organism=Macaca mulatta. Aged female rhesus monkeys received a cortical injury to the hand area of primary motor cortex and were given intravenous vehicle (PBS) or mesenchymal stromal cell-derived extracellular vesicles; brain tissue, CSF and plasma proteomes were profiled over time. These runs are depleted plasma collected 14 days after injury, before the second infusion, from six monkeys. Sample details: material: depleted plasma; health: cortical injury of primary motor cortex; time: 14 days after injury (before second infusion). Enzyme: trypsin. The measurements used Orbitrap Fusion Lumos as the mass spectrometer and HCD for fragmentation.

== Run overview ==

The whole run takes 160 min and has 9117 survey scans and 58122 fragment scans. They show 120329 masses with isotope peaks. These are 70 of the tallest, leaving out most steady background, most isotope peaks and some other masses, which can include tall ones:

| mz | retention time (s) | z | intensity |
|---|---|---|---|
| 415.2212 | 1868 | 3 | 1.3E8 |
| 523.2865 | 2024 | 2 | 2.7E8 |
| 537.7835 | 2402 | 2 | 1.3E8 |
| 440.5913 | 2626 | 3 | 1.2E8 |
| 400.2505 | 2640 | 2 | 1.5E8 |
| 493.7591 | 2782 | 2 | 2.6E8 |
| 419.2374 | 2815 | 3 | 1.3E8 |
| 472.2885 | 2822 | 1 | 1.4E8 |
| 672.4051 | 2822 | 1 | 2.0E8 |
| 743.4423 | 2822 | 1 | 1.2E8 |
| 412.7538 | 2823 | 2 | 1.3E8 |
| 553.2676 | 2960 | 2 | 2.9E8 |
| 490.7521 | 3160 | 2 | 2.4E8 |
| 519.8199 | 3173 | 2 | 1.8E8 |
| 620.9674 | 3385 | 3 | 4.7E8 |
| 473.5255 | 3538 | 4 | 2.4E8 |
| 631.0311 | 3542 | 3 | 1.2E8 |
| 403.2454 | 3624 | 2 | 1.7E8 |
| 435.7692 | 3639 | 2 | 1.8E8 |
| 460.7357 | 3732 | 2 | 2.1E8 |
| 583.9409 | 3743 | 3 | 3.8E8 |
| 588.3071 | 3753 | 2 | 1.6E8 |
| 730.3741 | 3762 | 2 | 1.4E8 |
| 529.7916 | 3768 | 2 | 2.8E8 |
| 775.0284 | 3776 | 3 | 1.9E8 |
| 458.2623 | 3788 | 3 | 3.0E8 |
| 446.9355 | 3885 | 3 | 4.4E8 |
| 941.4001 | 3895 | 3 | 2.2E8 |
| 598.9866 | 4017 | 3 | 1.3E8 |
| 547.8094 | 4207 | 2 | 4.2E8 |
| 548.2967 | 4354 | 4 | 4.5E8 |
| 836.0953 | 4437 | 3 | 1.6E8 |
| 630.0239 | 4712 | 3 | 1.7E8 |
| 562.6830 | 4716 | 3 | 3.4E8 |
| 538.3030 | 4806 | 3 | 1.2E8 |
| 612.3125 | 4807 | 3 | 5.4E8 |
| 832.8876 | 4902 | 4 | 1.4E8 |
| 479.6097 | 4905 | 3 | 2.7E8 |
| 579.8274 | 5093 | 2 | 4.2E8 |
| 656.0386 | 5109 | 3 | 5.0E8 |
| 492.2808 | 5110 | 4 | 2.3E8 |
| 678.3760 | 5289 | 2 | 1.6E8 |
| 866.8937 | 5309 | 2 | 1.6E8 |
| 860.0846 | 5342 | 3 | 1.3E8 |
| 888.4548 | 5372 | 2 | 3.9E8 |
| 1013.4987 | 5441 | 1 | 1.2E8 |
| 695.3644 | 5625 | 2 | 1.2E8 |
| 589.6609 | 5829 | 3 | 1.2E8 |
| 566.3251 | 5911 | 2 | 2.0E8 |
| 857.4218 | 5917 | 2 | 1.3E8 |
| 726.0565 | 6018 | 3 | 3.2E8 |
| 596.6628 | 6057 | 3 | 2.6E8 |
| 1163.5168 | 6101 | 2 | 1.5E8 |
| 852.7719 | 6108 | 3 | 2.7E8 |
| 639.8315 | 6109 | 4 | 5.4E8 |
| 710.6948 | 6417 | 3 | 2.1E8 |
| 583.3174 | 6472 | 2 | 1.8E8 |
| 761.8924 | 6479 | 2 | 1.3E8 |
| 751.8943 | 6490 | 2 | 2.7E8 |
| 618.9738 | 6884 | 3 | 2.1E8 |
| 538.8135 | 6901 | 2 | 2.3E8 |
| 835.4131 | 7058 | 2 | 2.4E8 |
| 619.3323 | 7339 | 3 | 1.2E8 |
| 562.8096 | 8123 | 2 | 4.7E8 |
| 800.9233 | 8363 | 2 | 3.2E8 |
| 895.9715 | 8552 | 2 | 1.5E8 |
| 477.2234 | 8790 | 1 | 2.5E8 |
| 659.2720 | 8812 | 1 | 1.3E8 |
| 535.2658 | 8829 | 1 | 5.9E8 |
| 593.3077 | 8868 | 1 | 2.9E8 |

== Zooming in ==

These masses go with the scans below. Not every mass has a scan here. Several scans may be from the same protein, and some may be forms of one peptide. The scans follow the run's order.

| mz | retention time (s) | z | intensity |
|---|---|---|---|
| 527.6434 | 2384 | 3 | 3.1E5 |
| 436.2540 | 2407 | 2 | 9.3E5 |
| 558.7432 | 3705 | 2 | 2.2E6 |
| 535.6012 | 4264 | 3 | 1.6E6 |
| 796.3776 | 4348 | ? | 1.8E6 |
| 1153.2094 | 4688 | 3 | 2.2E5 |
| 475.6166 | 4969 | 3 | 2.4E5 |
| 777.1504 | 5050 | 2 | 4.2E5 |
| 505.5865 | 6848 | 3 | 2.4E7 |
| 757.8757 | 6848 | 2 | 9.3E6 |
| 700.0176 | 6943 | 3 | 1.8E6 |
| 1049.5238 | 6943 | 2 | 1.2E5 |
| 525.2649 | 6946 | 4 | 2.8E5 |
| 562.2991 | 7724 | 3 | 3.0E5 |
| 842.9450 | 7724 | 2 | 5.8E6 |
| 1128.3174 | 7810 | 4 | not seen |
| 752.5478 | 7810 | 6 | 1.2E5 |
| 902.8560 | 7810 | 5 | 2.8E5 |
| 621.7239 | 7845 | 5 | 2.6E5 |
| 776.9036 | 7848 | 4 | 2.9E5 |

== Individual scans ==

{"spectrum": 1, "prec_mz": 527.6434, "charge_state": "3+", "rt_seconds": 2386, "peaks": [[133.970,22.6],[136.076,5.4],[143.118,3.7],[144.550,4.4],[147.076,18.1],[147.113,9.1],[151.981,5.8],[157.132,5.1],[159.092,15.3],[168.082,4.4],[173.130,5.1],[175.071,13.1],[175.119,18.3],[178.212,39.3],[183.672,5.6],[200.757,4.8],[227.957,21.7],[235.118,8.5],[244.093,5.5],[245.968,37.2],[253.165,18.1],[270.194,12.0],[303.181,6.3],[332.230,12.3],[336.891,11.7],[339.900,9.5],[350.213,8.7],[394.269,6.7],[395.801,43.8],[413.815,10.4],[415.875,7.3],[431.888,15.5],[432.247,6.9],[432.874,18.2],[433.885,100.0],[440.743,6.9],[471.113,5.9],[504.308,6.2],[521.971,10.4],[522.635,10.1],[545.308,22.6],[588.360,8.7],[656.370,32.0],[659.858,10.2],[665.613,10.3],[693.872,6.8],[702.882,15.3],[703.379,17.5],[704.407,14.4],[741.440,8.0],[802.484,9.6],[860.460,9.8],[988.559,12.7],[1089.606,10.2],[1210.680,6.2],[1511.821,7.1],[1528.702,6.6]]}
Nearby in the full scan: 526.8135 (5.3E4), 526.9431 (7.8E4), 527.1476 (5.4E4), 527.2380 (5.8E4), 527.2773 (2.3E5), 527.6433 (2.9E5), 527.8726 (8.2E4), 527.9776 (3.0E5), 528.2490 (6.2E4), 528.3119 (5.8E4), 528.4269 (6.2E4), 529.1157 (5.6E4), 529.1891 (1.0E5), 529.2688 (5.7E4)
Ions assigned: 175.119 (y1), 588.360 (y5), 656.370 (y12++), 270.194 (b2), 504.308 (b4), 303.181 (b5++), 440.743 (b8++), 741.440 (y7-NH3), 253.165 (b2-NH3), 521.971 (parent-NH3+++)
Peptide: IRPHTFAGLSGLRR
Estimated probability: 90%
Competing matches: none found
Probably co-isolated: SSSDLTWDNLKGKK (3+, m/z 526.94): 147.113 (y1), 175.071 (b2), 332.230 (y3), 802.484 (y7), 988.559 (y8), 1089.606 (y9)

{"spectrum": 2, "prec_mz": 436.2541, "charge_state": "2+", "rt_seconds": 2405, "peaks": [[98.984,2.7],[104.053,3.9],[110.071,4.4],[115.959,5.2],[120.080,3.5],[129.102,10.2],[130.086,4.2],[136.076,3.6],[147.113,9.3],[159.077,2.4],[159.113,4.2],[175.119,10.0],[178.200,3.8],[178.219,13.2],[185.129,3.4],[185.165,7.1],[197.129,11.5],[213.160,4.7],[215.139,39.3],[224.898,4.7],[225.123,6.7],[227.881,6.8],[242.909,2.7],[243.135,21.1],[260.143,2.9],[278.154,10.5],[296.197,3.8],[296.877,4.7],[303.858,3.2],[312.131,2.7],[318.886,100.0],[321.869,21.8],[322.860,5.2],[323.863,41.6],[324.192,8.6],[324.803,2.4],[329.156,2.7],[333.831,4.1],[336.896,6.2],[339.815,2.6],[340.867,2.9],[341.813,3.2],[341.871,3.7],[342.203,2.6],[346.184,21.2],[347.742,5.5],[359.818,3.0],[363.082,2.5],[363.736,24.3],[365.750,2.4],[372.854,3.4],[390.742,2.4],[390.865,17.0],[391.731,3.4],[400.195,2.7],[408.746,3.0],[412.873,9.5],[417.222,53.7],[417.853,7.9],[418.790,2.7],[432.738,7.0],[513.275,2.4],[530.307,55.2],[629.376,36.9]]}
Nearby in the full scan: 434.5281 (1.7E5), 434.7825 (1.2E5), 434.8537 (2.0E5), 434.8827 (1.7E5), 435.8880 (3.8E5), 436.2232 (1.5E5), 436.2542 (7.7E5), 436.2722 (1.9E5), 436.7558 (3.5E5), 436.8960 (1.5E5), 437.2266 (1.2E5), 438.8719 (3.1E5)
Ions assigned: 175.119 (y1), 346.184 (y3), 417.222 (y4), 530.307 (y5), 629.376 (y6), 243.135 (b2), 342.203 (b3), 329.156 (y3-NH3), 400.195 (y4-NH3), 513.275 (y5-NH3), 225.123 (b2-H2O), 324.192 (b3-H2O), 215.139 (a2)
Peptide: ELVLAGNR
Estimated probability: 99%
Competing matches: none found

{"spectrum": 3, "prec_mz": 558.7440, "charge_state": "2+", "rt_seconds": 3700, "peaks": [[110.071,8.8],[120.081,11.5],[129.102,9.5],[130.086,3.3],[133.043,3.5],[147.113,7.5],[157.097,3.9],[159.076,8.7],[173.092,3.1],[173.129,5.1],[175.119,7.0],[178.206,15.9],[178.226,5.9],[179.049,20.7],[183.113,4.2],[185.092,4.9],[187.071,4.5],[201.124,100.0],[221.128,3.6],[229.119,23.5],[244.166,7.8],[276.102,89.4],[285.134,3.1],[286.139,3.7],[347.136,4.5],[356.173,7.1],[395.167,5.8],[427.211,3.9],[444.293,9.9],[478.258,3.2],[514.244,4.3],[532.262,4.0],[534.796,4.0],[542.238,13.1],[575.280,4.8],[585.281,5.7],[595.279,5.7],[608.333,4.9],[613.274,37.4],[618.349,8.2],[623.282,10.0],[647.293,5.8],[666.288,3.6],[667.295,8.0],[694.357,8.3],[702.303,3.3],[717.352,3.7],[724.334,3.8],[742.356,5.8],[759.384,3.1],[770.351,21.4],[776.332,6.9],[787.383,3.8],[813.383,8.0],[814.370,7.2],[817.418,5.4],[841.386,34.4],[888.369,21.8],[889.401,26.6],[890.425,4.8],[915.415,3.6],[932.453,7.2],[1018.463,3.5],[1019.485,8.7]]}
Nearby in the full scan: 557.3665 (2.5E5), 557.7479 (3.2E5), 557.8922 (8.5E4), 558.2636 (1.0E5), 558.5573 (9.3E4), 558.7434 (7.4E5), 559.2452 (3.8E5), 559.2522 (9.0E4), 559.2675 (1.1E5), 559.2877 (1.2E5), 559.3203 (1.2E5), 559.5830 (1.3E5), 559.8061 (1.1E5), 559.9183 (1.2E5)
Ions assigned: 179.049 (y1), 276.102 (y2), 347.136 (y3), 702.303 (y6), 888.369 (y8), 229.119 (b2), 286.139 (b3), 623.282 (b6), 770.351 (b7), 841.386 (b8), 201.124 (a2), 742.356 (a7), 159.076 (int(GE-CO)), 187.071 (int(GE)), 285.134 (int(HF)), 356.173 (int(AHF)), 395.167 (int(GEAH)), 427.211 (int(AHFA)), 110.071 (imm H), 120.081 (imm F), 133.043 (imm C(cam))
Peptide: DLGEAHFAPC[Carbamidomethyl]
Estimated probability: 99%
Competing matches: none found

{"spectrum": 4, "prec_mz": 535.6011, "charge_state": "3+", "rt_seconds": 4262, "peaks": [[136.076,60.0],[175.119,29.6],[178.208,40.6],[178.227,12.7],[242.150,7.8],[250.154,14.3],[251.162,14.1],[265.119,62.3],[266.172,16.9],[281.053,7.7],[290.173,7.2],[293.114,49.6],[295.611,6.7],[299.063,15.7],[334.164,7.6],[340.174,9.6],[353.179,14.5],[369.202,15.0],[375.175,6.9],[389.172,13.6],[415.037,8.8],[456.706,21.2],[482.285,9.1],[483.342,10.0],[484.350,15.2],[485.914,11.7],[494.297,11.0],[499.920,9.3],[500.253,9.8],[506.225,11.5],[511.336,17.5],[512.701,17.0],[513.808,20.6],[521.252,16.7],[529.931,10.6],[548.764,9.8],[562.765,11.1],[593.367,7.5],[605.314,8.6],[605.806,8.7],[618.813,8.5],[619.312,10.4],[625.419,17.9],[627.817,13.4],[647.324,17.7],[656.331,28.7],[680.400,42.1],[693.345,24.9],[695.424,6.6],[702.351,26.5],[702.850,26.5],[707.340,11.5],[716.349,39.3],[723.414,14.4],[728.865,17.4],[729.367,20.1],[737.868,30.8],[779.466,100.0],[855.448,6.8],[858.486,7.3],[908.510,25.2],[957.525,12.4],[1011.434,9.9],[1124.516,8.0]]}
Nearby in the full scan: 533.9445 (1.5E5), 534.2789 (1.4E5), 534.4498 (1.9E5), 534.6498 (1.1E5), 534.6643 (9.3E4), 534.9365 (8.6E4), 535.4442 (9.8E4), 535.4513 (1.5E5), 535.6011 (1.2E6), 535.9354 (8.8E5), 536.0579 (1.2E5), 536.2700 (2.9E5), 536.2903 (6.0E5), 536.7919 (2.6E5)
Ions assigned: nothing assigned
Peptide: none found

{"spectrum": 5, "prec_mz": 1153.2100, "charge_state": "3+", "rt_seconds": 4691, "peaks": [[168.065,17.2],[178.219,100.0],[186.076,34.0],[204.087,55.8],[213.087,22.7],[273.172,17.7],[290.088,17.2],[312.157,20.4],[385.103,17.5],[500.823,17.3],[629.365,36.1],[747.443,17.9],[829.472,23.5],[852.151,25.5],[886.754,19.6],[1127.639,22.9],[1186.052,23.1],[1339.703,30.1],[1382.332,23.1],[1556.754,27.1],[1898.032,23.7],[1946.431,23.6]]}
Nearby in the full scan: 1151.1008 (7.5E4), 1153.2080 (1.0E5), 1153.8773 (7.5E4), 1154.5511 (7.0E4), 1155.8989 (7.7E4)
Ions assigned: 629.365 (y6), 829.472 (y8), 1127.639 (y11), 1339.703 (y13), 1556.754 (y15), 1186.052 (y24++)
Peptide: DASPDVTTADIGANSPDATTGC[Carbamidomethyl]PDVQASLPDAKAK at M+1
Estimated probability: 60%
Competing matches: none found

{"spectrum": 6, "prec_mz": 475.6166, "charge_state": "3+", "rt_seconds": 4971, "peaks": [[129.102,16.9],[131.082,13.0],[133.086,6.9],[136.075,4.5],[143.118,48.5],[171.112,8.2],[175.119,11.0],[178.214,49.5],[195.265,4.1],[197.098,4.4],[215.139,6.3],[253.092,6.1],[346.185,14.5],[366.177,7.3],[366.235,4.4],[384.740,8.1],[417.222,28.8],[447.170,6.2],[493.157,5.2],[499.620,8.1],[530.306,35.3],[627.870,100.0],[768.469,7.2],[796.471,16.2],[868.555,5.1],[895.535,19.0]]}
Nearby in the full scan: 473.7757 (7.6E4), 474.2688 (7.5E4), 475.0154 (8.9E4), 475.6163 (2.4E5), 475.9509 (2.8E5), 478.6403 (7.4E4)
Relative to scan 2, this peptide measures about 553.33 Da heavier. The peaks in common include that scan's y1, y3, y4 and y5. Shifted by that mass: that scan's b2 to 796.471 (b8 here), b3 to 895.535 (b9 here).
Ions assigned: 175.119 (y1), 346.185 (y3), 417.222 (y4), 530.306 (y5), 627.870 (y12++), 171.112 (b2), 796.471 (b8), 895.535 (b9), 143.118 (a2), 768.469 (a8)
Peptide: GLGGLRELVLAGNR
Estimated probability: 90%
Competing matches: none found

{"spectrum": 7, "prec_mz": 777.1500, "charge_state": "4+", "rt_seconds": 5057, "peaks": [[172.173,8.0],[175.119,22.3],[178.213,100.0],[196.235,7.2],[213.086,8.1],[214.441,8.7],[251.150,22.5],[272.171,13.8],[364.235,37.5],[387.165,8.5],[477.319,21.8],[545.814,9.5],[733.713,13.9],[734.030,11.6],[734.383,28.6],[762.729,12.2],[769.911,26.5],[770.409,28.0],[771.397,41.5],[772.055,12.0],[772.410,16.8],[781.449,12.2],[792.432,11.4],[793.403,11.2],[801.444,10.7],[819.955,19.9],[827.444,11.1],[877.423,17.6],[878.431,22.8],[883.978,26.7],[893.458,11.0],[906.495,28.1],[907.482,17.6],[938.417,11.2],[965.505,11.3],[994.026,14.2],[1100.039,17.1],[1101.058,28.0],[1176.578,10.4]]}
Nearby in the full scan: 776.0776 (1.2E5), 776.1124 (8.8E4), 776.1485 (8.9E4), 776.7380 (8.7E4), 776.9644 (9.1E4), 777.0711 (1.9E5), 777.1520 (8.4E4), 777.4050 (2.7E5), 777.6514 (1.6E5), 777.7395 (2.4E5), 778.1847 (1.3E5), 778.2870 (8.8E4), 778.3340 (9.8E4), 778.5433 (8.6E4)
Ions assigned: 175.119 (y1), 801.444 (y7), 734.383 (y14++), 769.911 (y15++), 883.978 (y17++), 965.505 (y18++), 994.026 (y19++), 1100.039 (y21++), 733.713 (y21+++), 251.150 (b2), 364.235 (b3), 477.319 (b4), 792.432 (b7), 906.495 (b8), 772.410 (parent-H2O++++), 213.086 (int(PD)), 770.409 (y15++ iso1)
Peptide: IHILPSMNPDGYEVAAAQGPNKHGYLVGR at M+1
Estimated probability: 90%
Competing matches: none found

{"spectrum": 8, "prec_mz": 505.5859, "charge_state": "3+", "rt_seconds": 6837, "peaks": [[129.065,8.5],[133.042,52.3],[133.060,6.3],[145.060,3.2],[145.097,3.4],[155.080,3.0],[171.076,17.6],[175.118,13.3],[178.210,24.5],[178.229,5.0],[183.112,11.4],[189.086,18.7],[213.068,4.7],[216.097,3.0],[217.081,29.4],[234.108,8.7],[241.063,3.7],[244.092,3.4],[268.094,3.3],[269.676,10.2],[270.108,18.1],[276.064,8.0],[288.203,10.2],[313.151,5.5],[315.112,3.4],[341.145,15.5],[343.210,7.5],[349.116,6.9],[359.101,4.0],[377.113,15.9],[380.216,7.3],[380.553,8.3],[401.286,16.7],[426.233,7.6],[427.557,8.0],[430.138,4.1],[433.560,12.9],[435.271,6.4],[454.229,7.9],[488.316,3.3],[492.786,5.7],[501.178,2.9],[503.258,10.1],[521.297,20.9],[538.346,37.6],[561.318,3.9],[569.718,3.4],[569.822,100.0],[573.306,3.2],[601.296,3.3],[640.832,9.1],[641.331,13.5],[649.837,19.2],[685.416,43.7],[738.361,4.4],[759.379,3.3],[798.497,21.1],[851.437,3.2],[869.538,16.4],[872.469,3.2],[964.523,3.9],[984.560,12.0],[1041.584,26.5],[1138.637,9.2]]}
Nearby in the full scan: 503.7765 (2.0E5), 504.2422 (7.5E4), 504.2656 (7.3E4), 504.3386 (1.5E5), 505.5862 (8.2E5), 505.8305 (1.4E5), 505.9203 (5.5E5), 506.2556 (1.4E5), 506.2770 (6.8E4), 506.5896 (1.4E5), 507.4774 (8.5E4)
Ions assigned: 175.118 (y1), 288.203 (y2), 401.286 (y3), 538.346 (y4), 269.676 (y4++), 685.416 (y5), 343.210 (y5++), 798.497 (y6), 869.538 (y7), 435.271 (y7++), 984.560 (y8), 492.786 (y8++), 1041.584 (y9), 521.297 (y9++), 1138.637 (y10), 569.822 (y10++), 380.216 (y10+++), 649.837 (y11++), 433.560 (y11+++), 217.081 (b2), 377.113 (b3), 640.832 (y11-H2O++), 641.331 (y11-NH3++), 359.101 (b3-H2O), 189.086 (a2), 349.116 (a3), 155.080 (int(PG)), 244.092 (int(GDA)), 270.108 (int(PGD)), 276.064 (int(DC[Carbamidomethyl])), 315.112 (int(C[Carbamidomethyl]PG)), 341.145 (int(PGDA)), 430.138 (int(DC[Carbamidomethyl]PG)), 454.229 (int(PGDAL)), 601.296 (int(PGDALF)), 133.042 (imm C(cam)), 380.553 (y10+++ iso1)
Peptide: TDC[Carbamidomethyl]PGDALFHLLR
Estimated probability: 99%
Competing matches: none found

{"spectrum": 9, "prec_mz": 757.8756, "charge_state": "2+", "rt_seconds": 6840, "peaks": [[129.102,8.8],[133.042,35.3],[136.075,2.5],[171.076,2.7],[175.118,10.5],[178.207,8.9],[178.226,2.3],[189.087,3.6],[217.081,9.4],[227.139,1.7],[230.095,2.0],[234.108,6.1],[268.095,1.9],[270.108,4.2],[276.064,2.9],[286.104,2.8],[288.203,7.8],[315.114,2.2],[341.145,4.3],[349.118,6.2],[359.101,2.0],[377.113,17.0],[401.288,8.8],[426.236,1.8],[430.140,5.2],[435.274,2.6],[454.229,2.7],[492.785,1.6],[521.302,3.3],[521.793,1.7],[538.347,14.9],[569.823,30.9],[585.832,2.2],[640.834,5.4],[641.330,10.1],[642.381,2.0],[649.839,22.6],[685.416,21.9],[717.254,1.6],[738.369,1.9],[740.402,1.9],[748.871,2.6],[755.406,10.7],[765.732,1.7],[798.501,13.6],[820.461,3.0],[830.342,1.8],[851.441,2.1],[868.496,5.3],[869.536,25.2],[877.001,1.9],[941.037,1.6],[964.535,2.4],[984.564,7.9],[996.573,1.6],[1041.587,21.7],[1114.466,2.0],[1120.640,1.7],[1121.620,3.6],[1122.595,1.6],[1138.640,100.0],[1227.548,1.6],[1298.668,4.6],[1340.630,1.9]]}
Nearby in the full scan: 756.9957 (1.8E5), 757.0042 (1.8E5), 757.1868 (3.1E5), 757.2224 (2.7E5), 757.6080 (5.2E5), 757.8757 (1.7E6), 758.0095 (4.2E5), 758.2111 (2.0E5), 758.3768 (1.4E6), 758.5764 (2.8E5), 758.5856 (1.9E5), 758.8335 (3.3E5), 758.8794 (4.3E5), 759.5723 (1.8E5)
The same neutral mass as scan 8, in a different charge state and at about the same time. Shared peaks include scan 8's y7++, y8, y8++, y9, y9++, y10, y10++ and y11++.
Ions assigned: 175.118 (y1), 288.203 (y2), 401.288 (y3), 538.347 (y4), 685.416 (y5), 798.501 (y6), 869.536 (y7), 435.274 (y7++), 984.564 (y8), 492.785 (y8++), 1041.587 (y9), 521.302 (y9++), 1138.640 (y10), 569.823 (y10++), 1298.668 (y11), 649.839 (y11++), 217.081 (b2), 377.113 (b3), 717.254 (b7), 830.342 (b8), 1114.466 (b10), 1227.548 (b11), 1340.630 (b12), 1121.620 (y10-NH3), 640.834 (y11-H2O++), 641.330 (y11-NH3++), 359.101 (b3-H2O), 189.087 (a2), 349.118 (a3), 748.871 (parent-H2O++), 270.108 (int(PGD)), 276.064 (int(DC[Carbamidomethyl])), 315.114 (int(C[Carbamidomethyl]PG)), 341.145 (int(PGDA)), 430.140 (int(DC[Carbamidomethyl]PG)), 454.229 (int(PGDAL)), 133.042 (imm C(cam))
Peptide: TDC[Carbamidomethyl]PGDALFHLLR
Estimated probability: 99%
Competing matches: none found

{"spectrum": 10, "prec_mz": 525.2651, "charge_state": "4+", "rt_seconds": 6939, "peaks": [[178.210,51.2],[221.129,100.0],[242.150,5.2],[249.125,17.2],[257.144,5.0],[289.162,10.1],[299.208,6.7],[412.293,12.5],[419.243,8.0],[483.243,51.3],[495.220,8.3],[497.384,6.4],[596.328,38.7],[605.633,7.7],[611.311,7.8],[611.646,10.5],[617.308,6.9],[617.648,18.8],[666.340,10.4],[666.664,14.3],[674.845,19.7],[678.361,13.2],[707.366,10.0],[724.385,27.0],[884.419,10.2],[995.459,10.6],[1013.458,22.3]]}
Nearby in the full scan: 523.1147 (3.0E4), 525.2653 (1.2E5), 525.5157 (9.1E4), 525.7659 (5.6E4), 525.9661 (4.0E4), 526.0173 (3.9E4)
Ions assigned: 289.162 (y2), 483.243 (y4), 596.328 (y5), 724.385 (y6), 419.243 (y7++), 678.361 (y11++), 617.308 (y15+++), 666.340 (y16+++), 249.125 (b2), 707.366 (y6-NH3), 221.129 (a2), 242.150 (int(LQ)), 495.220 (int(EDLH))
Peptide: TFEDLHFLEELQLGHNR
Estimated probability: 99%
Competing matches: none found

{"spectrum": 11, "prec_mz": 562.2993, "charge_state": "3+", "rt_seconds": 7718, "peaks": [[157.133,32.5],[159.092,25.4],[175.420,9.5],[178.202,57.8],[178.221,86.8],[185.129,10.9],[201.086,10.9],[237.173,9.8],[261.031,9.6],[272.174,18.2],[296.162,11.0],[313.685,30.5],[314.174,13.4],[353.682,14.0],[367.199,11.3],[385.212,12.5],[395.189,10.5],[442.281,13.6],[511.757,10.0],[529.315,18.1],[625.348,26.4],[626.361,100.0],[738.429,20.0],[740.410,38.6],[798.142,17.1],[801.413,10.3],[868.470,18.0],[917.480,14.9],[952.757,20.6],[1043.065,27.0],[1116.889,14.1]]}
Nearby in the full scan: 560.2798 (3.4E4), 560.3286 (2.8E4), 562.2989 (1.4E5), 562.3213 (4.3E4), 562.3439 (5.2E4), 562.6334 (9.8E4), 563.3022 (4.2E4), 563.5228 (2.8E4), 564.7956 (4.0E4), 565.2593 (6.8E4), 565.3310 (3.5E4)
Ions assigned: 272.174 (y2), 442.281 (y4), 529.315 (y5), 626.361 (y6), 313.685 (y6++), 740.410 (y7), 868.470 (y8), 185.129 (b2), 157.133 (a2), 159.092 (imm W)
Peptide: ALWDFALQNPSAVPR
Estimated probability: 99%
Competing matches: none found

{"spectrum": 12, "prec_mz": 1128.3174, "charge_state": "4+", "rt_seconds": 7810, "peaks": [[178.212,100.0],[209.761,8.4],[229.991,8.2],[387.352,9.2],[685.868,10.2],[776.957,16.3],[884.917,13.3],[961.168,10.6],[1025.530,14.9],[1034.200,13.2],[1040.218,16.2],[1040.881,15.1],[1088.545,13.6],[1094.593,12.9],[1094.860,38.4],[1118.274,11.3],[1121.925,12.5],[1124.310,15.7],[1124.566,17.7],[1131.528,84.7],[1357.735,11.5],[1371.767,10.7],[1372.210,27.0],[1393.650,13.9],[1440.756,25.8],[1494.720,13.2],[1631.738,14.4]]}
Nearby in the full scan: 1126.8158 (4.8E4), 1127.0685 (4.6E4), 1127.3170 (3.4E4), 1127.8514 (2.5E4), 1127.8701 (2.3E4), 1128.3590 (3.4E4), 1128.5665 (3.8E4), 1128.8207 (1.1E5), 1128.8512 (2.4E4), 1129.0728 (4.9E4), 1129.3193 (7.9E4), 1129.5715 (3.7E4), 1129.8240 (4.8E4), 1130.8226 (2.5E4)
Ions assigned: 1131.528 (y10), 1393.650 (y12), 1494.720 (y13), 884.917 (y15++), 1121.925 (y29+++), 1025.530 (b18++)
Peptide: C[Carbamidomethyl]RWGAAPYQGRPTPLQLPLGFLYVHHTYVPAPPC[Carbamidomethyl]TDFAR
Estimated probability: 60%
Competing matches: none found

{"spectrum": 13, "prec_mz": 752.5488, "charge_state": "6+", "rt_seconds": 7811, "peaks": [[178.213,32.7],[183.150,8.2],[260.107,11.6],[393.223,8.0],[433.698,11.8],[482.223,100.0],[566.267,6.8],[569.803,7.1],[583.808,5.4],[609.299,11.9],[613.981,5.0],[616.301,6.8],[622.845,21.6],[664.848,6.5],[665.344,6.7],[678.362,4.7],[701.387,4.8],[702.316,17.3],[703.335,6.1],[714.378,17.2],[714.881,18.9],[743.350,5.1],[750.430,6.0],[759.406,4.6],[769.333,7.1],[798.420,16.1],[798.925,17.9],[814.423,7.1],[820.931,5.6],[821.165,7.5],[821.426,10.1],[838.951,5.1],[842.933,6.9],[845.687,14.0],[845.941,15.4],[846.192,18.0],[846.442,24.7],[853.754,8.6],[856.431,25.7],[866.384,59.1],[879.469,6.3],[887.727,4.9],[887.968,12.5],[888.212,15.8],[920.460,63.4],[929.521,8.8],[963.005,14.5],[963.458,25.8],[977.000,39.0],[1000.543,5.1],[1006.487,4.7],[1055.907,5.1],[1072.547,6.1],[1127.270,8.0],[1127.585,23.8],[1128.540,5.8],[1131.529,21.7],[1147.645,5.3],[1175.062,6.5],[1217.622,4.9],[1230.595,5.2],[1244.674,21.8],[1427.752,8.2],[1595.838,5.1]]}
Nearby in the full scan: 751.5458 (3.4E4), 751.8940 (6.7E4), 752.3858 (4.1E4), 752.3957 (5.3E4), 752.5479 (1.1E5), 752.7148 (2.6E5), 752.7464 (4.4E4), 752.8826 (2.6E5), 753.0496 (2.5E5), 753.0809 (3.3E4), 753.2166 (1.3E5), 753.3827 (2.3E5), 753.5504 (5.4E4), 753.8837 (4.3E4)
Ions assigned: 393.223 (y3), 609.299 (y5), 769.333 (y6), 866.384 (y7), 433.698 (y7++), 482.223 (y8++), 1131.529 (y10), 566.267 (y10++), 1230.595 (y11), 702.316 (b6), 856.431 (b15++), 920.460 (b16++), 613.981 (b16+++), 977.000 (b17++)
Peptide: C[Carbamidomethyl]RWGAAPYQGRPTPLQLPLGFLYVHHTYVPAPPC[Carbamidomethyl]TDFAR
Estimated probability: 90%
Competing matches: none found

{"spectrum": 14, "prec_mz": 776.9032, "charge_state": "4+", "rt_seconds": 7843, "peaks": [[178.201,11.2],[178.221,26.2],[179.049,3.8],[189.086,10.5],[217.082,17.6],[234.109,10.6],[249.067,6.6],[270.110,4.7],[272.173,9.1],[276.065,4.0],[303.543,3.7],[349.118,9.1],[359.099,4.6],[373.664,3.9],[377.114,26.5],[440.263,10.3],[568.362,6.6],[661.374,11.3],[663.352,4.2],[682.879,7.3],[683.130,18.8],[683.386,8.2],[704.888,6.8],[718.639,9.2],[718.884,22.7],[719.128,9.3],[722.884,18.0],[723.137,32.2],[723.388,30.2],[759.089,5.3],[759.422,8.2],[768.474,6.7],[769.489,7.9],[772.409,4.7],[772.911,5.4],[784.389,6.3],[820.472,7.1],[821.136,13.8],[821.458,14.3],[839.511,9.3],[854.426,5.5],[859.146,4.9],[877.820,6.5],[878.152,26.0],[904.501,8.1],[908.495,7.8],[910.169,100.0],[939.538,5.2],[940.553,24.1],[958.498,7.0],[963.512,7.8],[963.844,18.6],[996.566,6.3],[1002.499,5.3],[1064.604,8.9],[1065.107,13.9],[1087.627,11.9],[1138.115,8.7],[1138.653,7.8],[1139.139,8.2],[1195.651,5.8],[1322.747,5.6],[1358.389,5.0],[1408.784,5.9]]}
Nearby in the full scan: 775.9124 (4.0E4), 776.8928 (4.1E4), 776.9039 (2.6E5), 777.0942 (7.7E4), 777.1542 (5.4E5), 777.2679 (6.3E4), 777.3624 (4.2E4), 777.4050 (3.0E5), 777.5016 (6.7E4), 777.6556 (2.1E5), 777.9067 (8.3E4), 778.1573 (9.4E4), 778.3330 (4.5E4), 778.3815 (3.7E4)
Against scan 8, the neutral mass is about 1589.85 Da heavier. Shared peaks include scan 8's b2 and b3. Moved by the same mass, divided by the ion's charge: scan 8's y4++ to 1064.604 (y18++ here), y10+++ to 910.169 (y24+++ here), y11+++ to 963.512 (y25+++ here).
Ions assigned: 440.263 (y4), 568.362 (y5), 768.474 (y7), 839.511 (y8), 940.553 (y9), 1087.627 (y10), 661.374 (y12++), 939.538 (y16++), 1064.604 (y18++), 759.089 (y19+++), 820.472 (y21+++), 877.820 (y23+++), 910.169 (y24+++), 682.879 (y24++++), 963.512 (y25+++), 722.884 (y25++++), 217.082 (b2), 377.114 (b3), 359.099 (b3-H2O), 189.086 (a2), 349.118 (a3), 772.409 (parent-H2O++++), 270.110 (int(PGD)), 276.065 (int(DC[Carbamidomethyl])), 683.130 (y24++++ iso1), 683.386 (y24++++ iso2), 723.137 (y25++++ iso1), 723.388 (y25++++ iso2), 759.422 (y19+++ iso1), 963.844 (y25+++ iso1), 1065.107 (y18++ iso1)
Peptide: TDC[Carbamidomethyl]PGDALFHLLRTWPHFTATVKPRPA
Estimated probability: 99%
Competing matches: none found

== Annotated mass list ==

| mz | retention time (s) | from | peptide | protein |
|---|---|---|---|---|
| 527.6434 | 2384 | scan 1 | IRPHTFAGLSGLRR | IGFALS |
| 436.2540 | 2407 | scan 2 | ELVLAGNR | IGFALS |
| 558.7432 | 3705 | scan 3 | DLGEAHFAPC[Carbamidomethyl] | IGFALS |
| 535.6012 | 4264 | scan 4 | unassigned | - |
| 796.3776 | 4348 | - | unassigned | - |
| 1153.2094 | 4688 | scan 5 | DASPDVTTADIGANSPDATTGC[Carbamidomethyl]PDVQASLPDAKAK at M+1 (uncertain) | PGLYRP2, if the peptide is right |
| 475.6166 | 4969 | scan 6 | GLGGLRELVLAGNR | IGFALS |
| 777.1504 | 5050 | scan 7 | IHILPSMNPDGYEVAAAQGPNKHGYLVGR at M+1 | CPN1 |
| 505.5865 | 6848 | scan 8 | TDC[Carbamidomethyl]PGDALFHLLR | PGLYRP2 |
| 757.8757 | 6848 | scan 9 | TDC[Carbamidomethyl]PGDALFHLLR | PGLYRP2 |
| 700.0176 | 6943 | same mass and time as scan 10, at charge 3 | TFEDLHFLEELQLGHNR | IGFALS |
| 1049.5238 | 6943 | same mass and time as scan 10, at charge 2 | TFEDLHFLEELQLGHNR | IGFALS |
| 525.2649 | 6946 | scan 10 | TFEDLHFLEELQLGHNR | IGFALS |
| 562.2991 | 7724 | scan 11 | ALWDFALQNPSAVPR | IGFALS |
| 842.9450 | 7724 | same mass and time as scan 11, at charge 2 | ALWDFALQNPSAVPR | IGFALS |
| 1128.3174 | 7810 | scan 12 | C[Carbamidomethyl]RWGAAPYQGRPTPLQLPLGFLYVHHTYVPAPPC[Carbamidomethyl]TDFAR (uncertain) | PGLYRP2, if the peptide is right |
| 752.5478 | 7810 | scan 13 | C[Carbamidomethyl]RWGAAPYQGRPTPLQLPLGFLYVHHTYVPAPPC[Carbamidomethyl]TDFAR | PGLYRP2 |
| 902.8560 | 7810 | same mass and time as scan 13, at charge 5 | C[Carbamidomethyl]RWGAAPYQGRPTPLQLPLGFLYVHHTYVPAPPC[Carbamidomethyl]TDFAR | PGLYRP2 |
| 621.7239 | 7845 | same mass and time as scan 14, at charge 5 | TDC[Carbamidomethyl]PGDALFHLLRTWPHFTATVKPRPA | PGLYRP2 |
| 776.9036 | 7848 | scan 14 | TDC[Carbamidomethyl]PGDALFHLLRTWPHFTATVKPRPA | PGLYRP2 |

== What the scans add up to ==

- Scans 1, 2, 3, 6, 10 and 11: 6 peptides of Insulin-like growth factor-binding protein complex acid labile subunit (IGFALS, F6Y7Q4). These scans cover residues 190-203, 307-323, 399-412, 544-558 and 594-603 of its 603 residues.
- Scans 8, 9, 13 and 14: 3 peptides of Peptidoglycan recognition protein 2 (PGLYRP2, F6YYJ9). These scans cover residues 386-424 and 528-554 of its 576 residues. Scans 5 and 12 may belong here too.